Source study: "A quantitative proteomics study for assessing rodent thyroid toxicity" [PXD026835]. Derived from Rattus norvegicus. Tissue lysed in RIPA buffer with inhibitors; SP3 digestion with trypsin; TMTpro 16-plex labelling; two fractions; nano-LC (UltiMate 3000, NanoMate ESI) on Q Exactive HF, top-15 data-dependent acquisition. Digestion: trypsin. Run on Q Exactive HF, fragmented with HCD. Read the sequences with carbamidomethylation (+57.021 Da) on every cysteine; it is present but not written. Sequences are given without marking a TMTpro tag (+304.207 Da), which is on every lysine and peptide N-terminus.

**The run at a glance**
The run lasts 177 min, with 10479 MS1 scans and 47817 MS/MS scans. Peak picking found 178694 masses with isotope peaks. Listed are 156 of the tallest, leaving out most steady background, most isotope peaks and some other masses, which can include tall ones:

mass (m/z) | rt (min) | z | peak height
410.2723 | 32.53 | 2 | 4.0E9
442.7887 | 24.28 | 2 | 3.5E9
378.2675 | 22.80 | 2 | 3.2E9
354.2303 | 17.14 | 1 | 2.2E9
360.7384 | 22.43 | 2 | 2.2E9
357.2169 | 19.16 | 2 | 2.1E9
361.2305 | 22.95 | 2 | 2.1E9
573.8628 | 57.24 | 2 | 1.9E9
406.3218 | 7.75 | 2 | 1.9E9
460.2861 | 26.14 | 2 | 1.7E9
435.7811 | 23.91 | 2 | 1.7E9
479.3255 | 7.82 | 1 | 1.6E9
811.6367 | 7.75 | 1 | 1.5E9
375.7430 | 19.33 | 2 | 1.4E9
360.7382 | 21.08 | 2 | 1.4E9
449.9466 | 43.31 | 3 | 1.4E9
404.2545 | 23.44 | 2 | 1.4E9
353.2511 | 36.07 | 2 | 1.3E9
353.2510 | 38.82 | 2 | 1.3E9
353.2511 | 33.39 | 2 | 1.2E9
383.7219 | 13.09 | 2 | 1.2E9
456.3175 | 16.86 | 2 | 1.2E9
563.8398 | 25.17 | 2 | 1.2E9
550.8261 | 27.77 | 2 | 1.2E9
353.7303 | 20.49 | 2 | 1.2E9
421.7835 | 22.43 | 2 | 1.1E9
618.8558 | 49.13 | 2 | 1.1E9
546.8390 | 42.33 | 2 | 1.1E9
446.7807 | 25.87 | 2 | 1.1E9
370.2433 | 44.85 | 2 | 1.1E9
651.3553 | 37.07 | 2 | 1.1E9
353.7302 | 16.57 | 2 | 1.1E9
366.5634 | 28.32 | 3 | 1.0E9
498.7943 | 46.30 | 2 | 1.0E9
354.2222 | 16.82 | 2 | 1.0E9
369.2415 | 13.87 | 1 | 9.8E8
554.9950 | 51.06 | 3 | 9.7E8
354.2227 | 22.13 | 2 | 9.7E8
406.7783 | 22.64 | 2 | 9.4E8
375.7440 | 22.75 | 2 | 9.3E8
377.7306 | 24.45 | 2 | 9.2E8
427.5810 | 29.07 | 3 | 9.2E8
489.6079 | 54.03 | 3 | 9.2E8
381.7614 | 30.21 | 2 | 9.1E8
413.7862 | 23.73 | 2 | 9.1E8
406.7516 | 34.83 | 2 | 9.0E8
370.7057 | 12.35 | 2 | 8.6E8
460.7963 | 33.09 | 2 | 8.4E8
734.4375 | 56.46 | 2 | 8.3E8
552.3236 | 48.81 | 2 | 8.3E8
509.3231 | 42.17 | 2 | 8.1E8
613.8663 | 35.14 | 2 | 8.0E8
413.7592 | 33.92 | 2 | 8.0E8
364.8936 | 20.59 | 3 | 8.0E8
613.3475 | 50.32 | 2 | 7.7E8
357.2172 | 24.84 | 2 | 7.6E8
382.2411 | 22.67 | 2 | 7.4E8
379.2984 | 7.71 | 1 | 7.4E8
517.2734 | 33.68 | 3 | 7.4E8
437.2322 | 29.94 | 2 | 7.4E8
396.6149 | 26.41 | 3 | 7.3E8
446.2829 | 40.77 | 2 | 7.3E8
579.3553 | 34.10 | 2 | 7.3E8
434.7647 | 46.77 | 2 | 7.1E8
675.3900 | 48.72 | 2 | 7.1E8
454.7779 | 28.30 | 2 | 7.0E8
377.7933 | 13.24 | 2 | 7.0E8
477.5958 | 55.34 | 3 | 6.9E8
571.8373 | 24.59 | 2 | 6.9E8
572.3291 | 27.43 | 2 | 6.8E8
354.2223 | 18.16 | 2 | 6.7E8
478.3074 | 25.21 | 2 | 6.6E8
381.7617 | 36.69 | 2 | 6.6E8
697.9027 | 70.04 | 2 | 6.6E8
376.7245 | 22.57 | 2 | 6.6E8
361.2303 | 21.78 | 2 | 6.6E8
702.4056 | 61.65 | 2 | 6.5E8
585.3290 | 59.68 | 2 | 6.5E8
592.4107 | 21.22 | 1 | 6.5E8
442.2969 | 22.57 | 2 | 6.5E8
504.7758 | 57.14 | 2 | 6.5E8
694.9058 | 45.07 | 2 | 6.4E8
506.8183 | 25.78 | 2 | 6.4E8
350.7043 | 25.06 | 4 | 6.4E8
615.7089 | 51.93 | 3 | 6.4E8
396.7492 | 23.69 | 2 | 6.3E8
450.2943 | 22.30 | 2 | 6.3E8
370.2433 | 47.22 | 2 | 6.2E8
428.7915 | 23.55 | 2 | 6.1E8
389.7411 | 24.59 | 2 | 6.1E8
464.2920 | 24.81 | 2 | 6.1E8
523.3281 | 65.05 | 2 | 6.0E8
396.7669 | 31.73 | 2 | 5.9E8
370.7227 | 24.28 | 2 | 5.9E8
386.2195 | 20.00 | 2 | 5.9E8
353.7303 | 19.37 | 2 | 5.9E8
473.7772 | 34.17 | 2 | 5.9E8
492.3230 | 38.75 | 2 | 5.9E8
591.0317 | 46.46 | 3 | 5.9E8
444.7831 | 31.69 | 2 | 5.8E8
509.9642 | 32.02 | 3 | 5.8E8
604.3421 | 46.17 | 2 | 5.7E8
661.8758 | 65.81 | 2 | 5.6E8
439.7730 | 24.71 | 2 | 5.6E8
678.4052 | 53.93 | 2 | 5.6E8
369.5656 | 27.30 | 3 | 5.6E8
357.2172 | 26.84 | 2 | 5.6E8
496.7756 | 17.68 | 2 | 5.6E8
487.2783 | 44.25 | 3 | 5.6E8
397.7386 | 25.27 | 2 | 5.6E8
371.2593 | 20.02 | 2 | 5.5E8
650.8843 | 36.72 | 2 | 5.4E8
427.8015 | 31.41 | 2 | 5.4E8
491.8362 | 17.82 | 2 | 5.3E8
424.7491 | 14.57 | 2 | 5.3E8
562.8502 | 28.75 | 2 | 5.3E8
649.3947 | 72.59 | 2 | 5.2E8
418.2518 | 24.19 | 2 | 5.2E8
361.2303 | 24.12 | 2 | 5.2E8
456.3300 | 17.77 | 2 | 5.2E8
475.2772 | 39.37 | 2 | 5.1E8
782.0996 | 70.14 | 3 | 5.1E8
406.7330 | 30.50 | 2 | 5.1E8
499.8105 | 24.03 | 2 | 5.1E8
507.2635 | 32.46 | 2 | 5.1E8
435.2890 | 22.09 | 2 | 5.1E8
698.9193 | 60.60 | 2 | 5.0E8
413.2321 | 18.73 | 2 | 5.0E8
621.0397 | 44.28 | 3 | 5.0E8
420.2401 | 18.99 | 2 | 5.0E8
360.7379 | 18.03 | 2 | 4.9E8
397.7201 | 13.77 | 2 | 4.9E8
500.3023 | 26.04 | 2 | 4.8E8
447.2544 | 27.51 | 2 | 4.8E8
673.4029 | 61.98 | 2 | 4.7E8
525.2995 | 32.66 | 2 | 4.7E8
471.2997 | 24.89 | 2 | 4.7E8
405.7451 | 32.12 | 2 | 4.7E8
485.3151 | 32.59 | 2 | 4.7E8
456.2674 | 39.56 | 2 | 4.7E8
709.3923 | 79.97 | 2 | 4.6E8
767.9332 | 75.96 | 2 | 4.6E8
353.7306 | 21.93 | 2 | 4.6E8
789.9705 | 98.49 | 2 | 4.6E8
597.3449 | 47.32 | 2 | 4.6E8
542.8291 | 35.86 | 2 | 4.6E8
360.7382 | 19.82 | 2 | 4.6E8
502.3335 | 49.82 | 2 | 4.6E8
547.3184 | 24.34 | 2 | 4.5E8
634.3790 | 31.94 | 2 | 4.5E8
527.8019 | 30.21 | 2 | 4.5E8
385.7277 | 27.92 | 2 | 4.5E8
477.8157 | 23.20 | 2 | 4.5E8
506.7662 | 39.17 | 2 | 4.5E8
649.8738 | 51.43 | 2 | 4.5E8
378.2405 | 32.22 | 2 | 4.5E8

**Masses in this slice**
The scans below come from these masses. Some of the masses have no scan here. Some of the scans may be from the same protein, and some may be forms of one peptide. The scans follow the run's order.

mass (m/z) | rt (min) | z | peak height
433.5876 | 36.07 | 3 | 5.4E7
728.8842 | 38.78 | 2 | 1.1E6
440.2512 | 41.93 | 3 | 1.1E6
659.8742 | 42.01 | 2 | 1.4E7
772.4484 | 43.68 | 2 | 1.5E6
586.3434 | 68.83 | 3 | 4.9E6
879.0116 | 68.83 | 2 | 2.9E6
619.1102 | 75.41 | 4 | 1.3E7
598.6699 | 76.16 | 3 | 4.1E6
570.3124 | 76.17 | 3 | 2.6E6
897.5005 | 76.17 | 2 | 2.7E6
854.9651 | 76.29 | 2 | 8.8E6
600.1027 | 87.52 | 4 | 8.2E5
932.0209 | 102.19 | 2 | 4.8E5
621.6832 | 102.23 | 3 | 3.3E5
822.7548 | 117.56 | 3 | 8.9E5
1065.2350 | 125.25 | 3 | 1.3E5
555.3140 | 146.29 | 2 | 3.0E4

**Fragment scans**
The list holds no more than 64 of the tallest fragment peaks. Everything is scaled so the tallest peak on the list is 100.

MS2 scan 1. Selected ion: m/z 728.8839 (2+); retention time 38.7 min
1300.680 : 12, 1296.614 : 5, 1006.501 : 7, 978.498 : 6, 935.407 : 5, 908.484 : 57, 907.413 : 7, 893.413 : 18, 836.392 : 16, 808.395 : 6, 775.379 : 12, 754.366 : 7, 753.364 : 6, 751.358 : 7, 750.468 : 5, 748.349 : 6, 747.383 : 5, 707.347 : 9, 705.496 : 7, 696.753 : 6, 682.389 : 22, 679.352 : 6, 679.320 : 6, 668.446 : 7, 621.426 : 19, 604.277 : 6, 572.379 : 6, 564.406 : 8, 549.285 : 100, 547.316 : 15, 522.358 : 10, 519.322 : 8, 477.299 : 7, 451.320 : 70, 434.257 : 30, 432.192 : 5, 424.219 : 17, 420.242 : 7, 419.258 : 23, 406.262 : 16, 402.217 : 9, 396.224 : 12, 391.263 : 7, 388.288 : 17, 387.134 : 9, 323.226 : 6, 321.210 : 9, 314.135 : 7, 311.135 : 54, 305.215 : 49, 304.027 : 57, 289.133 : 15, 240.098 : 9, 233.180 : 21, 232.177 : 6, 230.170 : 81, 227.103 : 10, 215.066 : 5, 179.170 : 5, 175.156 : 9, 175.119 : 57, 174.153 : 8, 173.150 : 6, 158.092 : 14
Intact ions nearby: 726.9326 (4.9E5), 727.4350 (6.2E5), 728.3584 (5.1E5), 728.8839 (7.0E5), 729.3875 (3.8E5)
Possible identities: {"EDPECAK": 0.95}
Protein: Complement C3 (C3, P01026)
Marked peaks: 305.22 intact tag, 387.13 int. PEC, 406.26 a1+, 434.26 b1+, 451.32 y1+, 522.36 y2+, 549.29 b2+, 682.39 y3+, 747.38 a4+, 775.38 b4+, 907.41 a5+, 908.48 y5+, 935.41 b5+

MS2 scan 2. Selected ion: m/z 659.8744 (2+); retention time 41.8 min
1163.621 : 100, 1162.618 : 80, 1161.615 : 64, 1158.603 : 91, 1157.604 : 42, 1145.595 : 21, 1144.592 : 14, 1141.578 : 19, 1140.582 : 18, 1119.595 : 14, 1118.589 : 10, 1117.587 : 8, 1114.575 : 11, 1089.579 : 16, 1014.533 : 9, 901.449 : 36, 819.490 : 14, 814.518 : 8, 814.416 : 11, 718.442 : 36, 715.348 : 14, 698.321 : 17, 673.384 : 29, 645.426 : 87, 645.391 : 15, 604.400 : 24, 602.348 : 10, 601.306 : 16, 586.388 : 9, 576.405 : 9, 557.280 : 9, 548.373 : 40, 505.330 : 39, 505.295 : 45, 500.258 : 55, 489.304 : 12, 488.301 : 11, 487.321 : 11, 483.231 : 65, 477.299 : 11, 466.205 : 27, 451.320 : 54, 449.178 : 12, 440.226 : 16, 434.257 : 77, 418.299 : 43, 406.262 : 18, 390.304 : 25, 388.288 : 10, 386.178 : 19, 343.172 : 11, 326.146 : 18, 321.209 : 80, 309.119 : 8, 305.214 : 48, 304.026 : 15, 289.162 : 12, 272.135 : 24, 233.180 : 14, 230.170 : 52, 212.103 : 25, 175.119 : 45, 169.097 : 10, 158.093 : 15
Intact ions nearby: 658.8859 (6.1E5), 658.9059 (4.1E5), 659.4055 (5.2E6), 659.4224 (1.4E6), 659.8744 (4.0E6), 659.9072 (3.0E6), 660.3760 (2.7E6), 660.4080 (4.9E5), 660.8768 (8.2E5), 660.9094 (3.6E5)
Possible identities: {"LSVNTPNNR": 0.99}
Protein: Complement C3 (C3, P01026)
Marked peaks: 158.09 y1-NH3+, 175.12 y1+, 272.14 y2-NH3+, 289.16 y2+, 305.21 intact tag, 326.15 int. PNN, 386.18 y3-NH3+, 390.30 a1+, 418.30 b1+, 483.23 y4-NH3+, 487.32 b2-H2O+, 500.26 y4+, 505.33 b2+, 576.41 a3+, 586.39 b3-H2O+, 601.31 y5+, 604.40 b3+, 698.32 y6-NH3+, 715.35 y6+, 718.44 b4+, 814.42 y7+, 819.49 b5+, 901.45 y8+

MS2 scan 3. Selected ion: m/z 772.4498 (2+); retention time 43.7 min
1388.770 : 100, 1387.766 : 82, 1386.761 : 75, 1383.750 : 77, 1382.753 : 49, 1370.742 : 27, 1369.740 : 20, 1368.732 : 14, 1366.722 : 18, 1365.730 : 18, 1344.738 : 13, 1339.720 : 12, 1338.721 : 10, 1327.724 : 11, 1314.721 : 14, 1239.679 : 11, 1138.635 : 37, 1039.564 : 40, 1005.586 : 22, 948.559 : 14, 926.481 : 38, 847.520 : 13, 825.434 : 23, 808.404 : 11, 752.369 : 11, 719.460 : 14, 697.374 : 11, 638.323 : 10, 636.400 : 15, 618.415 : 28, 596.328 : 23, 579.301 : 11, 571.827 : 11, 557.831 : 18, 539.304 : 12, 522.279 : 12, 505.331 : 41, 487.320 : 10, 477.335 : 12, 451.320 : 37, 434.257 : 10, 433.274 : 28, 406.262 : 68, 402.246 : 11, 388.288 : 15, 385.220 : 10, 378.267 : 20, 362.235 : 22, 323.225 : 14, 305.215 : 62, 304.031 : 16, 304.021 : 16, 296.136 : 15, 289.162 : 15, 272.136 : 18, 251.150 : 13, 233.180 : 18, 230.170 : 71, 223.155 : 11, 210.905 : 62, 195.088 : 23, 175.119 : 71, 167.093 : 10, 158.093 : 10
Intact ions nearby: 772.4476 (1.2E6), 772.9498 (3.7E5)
Possible identities: {"TVLTGATGHLNR": 0.99}
Protein: Complement C3 (C3, P01026)
Marked peaks: 158.09 y1-NH3+, 175.12 y1+, 272.14 y2-NH3+, 289.16 y2+, 296.14 int. TGH, 305.22 intact tag, 378.27 a1+, 385.22 y3-NH3+, 402.25 y3+, 406.26 b1+, 477.34 a2+, 487.32 b2-H2O+, 505.33 b2+, 522.28 y4-NH3+, 539.30 y4+, 571.83 b9++, 579.30 y5-NH3+, 596.33 y5+, 618.42 b3+, 697.37 y6+, 719.46 b4+, 808.40 y8-NH3+, 825.43 y8+, 847.52 b6+, 926.48 y9+, 1005.59 b8+, 1039.56 y10+, 1138.64 y11+

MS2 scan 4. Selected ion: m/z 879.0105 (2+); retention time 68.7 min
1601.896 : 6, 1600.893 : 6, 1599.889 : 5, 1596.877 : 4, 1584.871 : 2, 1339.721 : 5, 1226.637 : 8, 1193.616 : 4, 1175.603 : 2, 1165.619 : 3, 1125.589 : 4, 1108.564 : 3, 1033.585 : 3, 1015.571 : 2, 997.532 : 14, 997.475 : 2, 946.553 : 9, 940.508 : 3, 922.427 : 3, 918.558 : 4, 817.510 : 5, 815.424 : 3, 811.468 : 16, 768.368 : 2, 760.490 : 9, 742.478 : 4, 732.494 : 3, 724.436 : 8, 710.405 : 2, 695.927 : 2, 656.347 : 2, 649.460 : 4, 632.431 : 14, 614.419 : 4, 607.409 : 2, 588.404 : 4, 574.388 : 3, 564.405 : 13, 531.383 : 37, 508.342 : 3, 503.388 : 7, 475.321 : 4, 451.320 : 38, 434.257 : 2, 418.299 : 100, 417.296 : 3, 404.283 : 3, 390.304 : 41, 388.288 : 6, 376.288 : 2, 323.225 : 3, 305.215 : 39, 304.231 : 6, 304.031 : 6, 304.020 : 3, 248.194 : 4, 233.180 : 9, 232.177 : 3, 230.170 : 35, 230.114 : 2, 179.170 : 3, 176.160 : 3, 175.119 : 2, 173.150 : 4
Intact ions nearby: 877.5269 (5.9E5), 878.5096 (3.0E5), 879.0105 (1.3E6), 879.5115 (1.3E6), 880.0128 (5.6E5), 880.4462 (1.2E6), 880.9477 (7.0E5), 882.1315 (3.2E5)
Possible identities: {"LITQGESCLK": 0.99}
Protein: Complement C3 (C3, P01026)
Marked peaks: 230.11 int. TQ, 305.22 intact tag, 390.30 a1+, 418.30 b1+, 451.32 y1+, 503.39 a2+, 531.38 b2+, 564.41 y2+, 614.42 b3-H2O+, 632.43 b3+, 724.44 y3+, 732.49 a4+, 742.48 b4-H2O+, 760.49 b4+, 811.47 y4+, 817.51 b5+, 918.56 a6+, 940.51 y5+, 946.55 b6+, 997.53 y6+, 1015.57 b7-H2O+, 1033.59 b7+, 1108.56 y7-NH3+, 1125.59 y7+, 1165.62 a8+, 1175.60 b8-H2O+, 1193.62 b8+, 1226.64 y8+, 1339.72 y9+

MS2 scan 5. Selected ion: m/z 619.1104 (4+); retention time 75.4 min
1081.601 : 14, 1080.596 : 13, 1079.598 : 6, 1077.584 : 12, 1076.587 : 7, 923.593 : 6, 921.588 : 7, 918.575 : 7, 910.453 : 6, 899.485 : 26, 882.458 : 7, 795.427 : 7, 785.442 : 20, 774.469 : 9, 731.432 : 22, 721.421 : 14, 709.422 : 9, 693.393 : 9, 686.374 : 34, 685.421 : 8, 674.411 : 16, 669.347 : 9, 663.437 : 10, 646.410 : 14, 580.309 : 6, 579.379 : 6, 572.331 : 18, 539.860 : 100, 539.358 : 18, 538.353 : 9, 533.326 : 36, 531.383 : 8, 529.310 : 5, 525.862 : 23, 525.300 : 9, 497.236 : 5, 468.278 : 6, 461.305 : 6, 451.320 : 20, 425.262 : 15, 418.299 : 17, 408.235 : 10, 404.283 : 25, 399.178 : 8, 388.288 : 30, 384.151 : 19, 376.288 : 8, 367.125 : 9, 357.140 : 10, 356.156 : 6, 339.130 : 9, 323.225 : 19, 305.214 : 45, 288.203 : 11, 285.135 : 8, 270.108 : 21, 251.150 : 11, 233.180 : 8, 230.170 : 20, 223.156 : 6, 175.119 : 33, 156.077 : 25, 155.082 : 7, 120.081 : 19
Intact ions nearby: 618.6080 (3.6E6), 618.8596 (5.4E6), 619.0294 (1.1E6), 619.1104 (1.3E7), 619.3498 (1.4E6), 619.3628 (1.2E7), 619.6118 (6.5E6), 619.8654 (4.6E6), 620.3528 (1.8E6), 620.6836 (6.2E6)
Possible identities: {"VELKPGDNLNVNFHLR": 0.99}
Protein: Complement C3 (C3, P01026)
Marked peaks: 120.08 immonium F, 155.08 int. PG, 175.12 y1+, 223.16 int. HL-CO, 251.15 int. HL, 270.11 int. PGD, 285.14 int. FH, 288.20 y2+, 305.21 intact tag, 376.29 a1+, 384.15 int. PGDN, 399.18 int. NFH, 404.28 b1+, 408.24 y3-NH3+, 425.26 y3+, 497.24 int. PGDNL, 533.33 b2+, 539.86 b4++, 572.33 y4+, 579.38 b5-H2O++, 646.41 b3+, 669.35 y5-NH3+, 674.41 b7++, 686.37 y5+, 731.43 b8++, 785.44 y6+, 882.46 y7-NH3+, 899.49 y7+

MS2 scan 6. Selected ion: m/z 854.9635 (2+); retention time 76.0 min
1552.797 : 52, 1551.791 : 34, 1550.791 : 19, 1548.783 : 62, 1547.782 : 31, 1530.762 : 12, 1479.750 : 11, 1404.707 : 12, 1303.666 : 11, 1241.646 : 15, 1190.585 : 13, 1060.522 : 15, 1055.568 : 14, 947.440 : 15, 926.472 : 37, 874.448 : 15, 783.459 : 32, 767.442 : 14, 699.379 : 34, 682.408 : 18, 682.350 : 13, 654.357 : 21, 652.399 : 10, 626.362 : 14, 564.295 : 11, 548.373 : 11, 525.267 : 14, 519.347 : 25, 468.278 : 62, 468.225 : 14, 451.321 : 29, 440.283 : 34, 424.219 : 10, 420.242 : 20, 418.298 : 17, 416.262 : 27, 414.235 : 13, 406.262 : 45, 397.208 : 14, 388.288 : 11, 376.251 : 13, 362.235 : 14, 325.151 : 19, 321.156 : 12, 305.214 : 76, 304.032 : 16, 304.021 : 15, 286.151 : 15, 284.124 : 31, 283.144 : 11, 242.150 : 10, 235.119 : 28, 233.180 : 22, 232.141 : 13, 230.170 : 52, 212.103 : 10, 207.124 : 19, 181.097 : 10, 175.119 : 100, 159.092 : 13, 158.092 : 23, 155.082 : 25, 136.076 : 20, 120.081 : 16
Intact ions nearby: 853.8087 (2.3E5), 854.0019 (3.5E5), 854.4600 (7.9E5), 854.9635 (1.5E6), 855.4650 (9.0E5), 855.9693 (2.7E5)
Possible identities: {"TIYTPGSTVFYR": 0.90}
Protein: Complement C3 (C3, P01026)
Marked peaks: 120.08 immonium F, 136.08 immonium Y, 158.09 y1-NH3+, 175.12 y1+, 305.21 intact tag, 321.16 y2-NH3+, 406.26 b1+, 468.23 y3-NH3+, 519.35 b2+, 682.41 b3+, 783.46 b4+, 926.47 y8+, 1190.59 y10+, 1303.67 y11+

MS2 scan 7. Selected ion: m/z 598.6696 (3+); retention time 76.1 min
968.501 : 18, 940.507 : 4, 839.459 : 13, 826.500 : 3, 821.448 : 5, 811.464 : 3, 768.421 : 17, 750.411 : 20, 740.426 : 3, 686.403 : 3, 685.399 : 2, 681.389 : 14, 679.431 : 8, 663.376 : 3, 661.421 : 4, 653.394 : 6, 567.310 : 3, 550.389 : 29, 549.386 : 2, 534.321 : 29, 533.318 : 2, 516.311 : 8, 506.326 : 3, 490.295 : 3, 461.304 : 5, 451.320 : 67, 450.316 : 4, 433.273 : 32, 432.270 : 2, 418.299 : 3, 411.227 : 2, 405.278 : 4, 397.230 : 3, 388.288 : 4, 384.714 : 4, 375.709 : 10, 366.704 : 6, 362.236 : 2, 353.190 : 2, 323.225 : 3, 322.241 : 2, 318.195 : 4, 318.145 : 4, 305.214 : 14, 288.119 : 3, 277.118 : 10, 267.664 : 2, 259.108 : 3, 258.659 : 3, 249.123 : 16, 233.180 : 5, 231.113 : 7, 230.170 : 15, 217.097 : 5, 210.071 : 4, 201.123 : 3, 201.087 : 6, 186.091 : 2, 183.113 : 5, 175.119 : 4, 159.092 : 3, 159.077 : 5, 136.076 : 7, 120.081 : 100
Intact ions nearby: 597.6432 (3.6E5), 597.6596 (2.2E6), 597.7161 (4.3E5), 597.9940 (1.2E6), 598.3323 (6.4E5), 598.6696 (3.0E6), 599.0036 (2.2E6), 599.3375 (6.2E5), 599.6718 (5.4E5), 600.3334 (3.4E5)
Possible identities: {"QTFSAEFEVK": 0.99}
Protein: Complement C3 (C3, P01026)
Marked peaks: 120.08 immonium F, 159.08 int. SA, 201.09 int. AE, 231.11 int. TF-H2O, 249.12 int. TF, 259.11 int. EF-H2O, 277.12 int. EF, 288.12 int. SAE, 305.21 intact tag, 405.28 a1+, 433.27 b1+, 451.32 y1+, 506.33 a2+, 516.31 b2-H2O+, 534.32 b2+, 550.39 y2+, 653.39 a3+, 661.42 y3-H2O+, 663.38 b3-H2O+, 679.43 y3+, 681.39 b3+, 740.43 a4+, 750.41 b4-H2O+, 768.42 b4+, 811.46 a5+, 821.45 b5-H2O+, 826.50 y4+, 839.46 b5+, 940.51 a6+, 968.50 b6+

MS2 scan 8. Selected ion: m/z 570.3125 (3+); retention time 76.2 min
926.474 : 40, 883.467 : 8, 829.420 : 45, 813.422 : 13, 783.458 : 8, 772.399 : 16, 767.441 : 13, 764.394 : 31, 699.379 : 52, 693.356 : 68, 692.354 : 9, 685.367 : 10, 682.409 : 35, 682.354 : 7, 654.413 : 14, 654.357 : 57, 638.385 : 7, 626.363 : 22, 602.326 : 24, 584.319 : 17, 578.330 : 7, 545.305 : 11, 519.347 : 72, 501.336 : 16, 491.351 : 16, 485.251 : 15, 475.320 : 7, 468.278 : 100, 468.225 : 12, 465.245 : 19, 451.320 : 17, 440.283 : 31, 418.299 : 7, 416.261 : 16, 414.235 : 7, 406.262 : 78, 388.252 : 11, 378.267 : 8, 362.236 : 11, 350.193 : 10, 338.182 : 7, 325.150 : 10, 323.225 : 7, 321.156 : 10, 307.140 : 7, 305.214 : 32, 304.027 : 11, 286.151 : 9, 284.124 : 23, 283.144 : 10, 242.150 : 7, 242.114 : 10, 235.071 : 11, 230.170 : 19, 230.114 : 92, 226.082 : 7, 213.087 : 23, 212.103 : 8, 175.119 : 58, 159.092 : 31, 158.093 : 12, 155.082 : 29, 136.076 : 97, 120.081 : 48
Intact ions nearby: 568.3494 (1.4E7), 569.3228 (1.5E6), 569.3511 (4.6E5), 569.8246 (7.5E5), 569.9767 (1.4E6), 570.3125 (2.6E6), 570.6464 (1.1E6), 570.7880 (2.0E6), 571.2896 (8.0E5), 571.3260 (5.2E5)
Same neutral mass as scan 6, in a different charge state and at about the same time. The peaks in common include scan 6's b1+, b2+, b3+, b4+, y1+ and y8+.
Possible identities: {"TIYTPGSTVFYR": 0.99}
Protein: Complement C3 (C3, P01026)
Marked peaks: 120.08 immonium F, 136.08 immonium Y, 155.08 int. PG, 158.09 y1-NH3+, 175.12 y1+, 242.11 int. PGS, 305.21 intact tag, 321.16 y2-NH3+, 338.18 y2+, 378.27 a1+, 406.26 b1+, 468.23 y3-NH3+, 485.25 y3+, 491.35 a2+, 501.34 b2-H2O+, 519.35 b2+, 584.32 y4+, 654.41 a3+, 682.41 b3+, 685.37 y5+, 772.40 y6+, 783.46 b4+, 829.42 y7+, 926.47 y8+

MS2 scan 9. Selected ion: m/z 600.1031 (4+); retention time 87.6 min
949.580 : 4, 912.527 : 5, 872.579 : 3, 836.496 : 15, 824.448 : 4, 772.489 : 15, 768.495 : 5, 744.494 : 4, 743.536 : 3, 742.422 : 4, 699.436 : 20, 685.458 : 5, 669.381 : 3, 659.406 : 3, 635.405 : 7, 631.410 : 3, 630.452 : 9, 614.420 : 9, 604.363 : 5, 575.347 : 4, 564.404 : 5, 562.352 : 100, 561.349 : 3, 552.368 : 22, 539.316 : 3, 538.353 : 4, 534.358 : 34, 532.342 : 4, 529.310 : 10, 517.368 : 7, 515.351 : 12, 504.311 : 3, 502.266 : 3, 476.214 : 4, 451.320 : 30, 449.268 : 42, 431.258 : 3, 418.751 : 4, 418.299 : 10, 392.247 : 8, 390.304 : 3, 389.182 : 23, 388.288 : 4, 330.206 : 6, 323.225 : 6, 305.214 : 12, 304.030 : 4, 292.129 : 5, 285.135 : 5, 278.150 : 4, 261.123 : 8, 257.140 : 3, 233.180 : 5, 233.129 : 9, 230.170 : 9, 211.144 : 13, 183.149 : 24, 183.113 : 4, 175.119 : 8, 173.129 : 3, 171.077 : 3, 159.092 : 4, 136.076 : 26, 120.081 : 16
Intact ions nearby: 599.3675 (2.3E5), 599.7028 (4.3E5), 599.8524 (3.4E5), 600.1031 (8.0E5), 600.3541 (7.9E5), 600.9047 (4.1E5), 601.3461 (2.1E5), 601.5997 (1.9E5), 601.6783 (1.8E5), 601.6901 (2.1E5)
Possible identities: {"SGIPIVTSPYQIHFTK with an M+1 precursor": 0.99}
Protein: Complement C3 (C3, P01026)
Marked peaks: 120.08 immonium F, 136.08 immonium Y, 183.15 int. IP-CO, 211.14 int. IP, 233.13 int. PY-CO, 257.14 int. HF-CO, 261.12 int. PY, 285.14 int. HF, 292.13 int. YQ, 305.21 intact tag, 389.18 int. PYQ, 392.25 b1+, 418.75 y4++, 431.26 b2-H2O+, 449.27 b2+, 451.32 y1+, 476.21 int. SPYQ, 502.27 int. PYQI, 534.36 a3+, 552.37 y2+, 562.35 b3+, 631.41 a4+, 659.41 b4+, 669.38 y8++, 699.44 y3+, 744.49 a5+, 772.49 b5+, 836.50 y4+, 949.58 y5+

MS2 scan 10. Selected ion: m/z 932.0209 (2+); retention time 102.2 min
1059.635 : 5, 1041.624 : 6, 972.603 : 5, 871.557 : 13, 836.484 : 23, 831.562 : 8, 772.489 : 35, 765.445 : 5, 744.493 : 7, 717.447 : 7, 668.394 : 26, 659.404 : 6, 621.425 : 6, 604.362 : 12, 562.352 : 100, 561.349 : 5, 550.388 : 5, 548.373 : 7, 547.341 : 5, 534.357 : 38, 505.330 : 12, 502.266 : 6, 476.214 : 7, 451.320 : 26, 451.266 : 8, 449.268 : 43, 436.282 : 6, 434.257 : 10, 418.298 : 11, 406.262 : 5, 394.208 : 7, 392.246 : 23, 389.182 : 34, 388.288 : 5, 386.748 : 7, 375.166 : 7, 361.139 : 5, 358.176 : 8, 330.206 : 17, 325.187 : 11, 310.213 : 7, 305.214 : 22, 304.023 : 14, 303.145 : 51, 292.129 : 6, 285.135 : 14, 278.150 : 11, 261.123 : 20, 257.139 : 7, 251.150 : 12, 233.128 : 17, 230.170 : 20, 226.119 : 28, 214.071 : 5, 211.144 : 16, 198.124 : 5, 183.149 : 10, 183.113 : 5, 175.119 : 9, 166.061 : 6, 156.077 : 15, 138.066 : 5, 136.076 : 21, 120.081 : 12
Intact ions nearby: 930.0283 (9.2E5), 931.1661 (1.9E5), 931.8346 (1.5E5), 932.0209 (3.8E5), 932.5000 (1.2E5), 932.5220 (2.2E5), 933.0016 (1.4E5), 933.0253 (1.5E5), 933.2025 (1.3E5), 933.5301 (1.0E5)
Possible identities: {"SGIPIVTSPYQIHF": 0.99}
Protein: Complement C3 (C3, P01026)
Marked peaks: 120.08 immonium F, 136.08 immonium Y, 285.14 y2-H2O+, 303.15 y2+, 305.21 intact tag, 310.21 int. PIV, 389.18 int. PYQ, 392.25 b1+, 449.27 b2+, 476.21 int. SPYQ, 502.27 int. PYQI, 534.36 a3+, 562.35 b3+, 659.40 b4+, 744.49 a5+, 772.49 b5+, 871.56 b6+, 972.60 b7+, 1041.62 b8-H2O+, 1059.64 b8+

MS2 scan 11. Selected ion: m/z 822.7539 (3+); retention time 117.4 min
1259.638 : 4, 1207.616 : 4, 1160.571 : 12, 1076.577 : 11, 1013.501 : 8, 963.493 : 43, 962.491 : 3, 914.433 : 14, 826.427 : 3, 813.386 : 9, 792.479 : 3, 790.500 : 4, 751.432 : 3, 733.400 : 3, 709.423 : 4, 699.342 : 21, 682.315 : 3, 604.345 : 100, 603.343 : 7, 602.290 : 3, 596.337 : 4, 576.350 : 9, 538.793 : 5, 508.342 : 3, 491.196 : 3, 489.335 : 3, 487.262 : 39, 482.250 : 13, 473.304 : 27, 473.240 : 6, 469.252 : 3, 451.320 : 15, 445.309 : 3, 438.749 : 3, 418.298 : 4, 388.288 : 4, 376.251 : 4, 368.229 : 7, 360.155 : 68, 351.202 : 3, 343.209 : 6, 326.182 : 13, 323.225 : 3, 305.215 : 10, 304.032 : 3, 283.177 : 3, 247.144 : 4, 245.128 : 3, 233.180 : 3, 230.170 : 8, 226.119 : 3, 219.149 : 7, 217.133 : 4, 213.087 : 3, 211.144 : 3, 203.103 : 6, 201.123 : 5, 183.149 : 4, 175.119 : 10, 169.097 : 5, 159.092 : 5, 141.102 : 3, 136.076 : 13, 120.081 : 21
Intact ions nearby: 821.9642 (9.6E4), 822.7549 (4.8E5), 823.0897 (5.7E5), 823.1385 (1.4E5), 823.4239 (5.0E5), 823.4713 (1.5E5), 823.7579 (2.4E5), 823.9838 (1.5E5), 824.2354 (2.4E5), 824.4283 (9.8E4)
Possible identities: {"PAMPFDLMVFVTNPDGSPAR": 0.99}
Protein: Complement C3 (C3, P01026)
Marked peaks: 120.08 immonium F, 141.10 int. PA-CO, 169.10 int. PA, 175.12 y1+, 201.12 int. VT, 213.09 int. PD, 217.13 int. PF-CO, 219.15 int. VF-CO, 245.13 int. PF, 247.14 int. VF, 305.22 intact tag, 326.18 y3-NH3+, 343.21 y3+, 360.16 int. PFD, 445.31 a2+, 469.25 y5-H2O+, 473.24 int. PFDL, 473.30 b2+, 487.26 y5+, 491.20 int. MPFD, 576.35 a3+, 602.29 y6+, 604.35 b3+, 682.32 y7-NH3+, 699.34 y7+, 813.39 y8+, 914.43 y9+, 963.49 b6+, 1013.50 y10+, 1076.58 b7+, 1160.57 y11+, 1207.62 b8+, 1259.64 y12+

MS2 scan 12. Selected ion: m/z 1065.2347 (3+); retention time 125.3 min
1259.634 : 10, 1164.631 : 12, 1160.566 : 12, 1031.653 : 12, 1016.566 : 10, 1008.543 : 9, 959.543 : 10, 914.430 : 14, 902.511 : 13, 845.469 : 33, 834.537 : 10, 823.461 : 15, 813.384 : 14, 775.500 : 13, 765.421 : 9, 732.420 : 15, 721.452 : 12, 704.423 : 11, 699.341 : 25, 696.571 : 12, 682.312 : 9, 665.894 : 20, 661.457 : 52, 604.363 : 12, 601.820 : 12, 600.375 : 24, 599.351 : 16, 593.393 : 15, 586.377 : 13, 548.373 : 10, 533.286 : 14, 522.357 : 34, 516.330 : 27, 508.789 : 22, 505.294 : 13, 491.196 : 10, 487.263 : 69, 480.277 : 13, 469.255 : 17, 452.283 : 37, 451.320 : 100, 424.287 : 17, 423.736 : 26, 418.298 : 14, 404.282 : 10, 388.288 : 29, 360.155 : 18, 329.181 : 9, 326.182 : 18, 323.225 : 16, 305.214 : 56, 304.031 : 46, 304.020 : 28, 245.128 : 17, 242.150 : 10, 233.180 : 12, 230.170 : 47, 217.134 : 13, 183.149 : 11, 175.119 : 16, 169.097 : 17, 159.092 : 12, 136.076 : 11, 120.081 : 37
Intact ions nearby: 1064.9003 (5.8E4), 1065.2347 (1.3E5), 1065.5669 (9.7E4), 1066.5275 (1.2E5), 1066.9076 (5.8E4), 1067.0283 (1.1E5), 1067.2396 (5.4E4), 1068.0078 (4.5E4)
Possible identities: {"FFKPAMPFDLMVFVTNPDGSPAR with an M+1 precursor": 0.99}
Protein: Complement C3 (C3, P01026)
Marked peaks: 120.08 immonium F, 175.12 y1+, 305.21 intact tag, 326.18 y3-NH3+, 360.16 int. PFD, 424.29 a1+, 452.28 b1+, 469.26 y5-H2O+, 487.26 y5+, 491.20 int. MPFD, 516.33 b3++, 599.35 b2+, 600.38 b5++, 665.89 b6++, 682.31 y7-NH3+, 699.34 y7+, 813.38 y8+, 845.47 b9++, 914.43 y9+, 1008.54 b12-NH3++, 1031.65 b3+, 1160.57 y11+, 1259.63 y12+

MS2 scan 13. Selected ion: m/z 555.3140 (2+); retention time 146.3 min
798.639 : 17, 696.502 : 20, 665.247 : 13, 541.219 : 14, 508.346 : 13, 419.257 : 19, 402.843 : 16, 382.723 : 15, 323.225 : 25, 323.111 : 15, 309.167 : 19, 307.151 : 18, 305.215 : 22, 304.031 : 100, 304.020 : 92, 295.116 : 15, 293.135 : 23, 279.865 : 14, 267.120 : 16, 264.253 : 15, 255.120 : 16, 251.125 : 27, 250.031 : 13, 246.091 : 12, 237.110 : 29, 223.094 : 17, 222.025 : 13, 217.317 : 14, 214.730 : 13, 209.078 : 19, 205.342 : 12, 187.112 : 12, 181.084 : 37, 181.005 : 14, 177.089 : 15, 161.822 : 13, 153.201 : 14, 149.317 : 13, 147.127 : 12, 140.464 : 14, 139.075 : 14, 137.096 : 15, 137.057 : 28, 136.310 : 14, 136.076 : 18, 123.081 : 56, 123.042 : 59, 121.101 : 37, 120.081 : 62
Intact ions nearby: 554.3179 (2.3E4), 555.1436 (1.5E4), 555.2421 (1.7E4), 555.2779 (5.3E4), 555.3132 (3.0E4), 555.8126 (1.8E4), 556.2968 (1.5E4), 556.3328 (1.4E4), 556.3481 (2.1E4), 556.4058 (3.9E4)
Possible identities: unassigned

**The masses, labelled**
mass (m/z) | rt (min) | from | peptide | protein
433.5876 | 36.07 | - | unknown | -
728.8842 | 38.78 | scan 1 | EDPECAK | C3
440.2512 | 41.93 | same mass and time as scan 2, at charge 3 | LSVNTPNNR | C3
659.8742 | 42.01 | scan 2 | LSVNTPNNR | C3
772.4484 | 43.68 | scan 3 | TVLTGATGHLNR | C3
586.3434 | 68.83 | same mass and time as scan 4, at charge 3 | LITQGESCLK | C3
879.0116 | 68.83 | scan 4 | LITQGESCLK | C3
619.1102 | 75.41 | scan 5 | VELKPGDNLNVNFHLR | C3
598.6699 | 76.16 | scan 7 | QTFSAEFEVK | C3
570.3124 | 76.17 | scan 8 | TIYTPGSTVFYR | C3
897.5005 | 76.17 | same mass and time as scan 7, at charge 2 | QTFSAEFEVK | C3
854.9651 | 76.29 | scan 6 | TIYTPGSTVFYR | C3
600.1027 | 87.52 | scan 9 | SGIPIVTSPYQIHFTK with an M+1 precursor | C3
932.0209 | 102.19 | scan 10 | SGIPIVTSPYQIHF | C3
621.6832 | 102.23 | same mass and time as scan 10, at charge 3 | SGIPIVTSPYQIHF | C3
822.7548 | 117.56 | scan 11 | PAMPFDLMVFVTNPDGSPAR | C3
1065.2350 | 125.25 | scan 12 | FFKPAMPFDLMVFVTNPDGSPAR with an M+1 precursor | C3
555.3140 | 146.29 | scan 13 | unknown | -

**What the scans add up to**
- Scans 1, 2, 3, 4, 5, 6, 7, 8, 9, 10, 11 and 12: 11 peptides of Complement C3 (C3, P01026). These scans cover residues 75-86, 137-148, 216-225, 344-359, 363-385, 408-416, 462-477, 657-663 and 713-722 of its 1663 residues.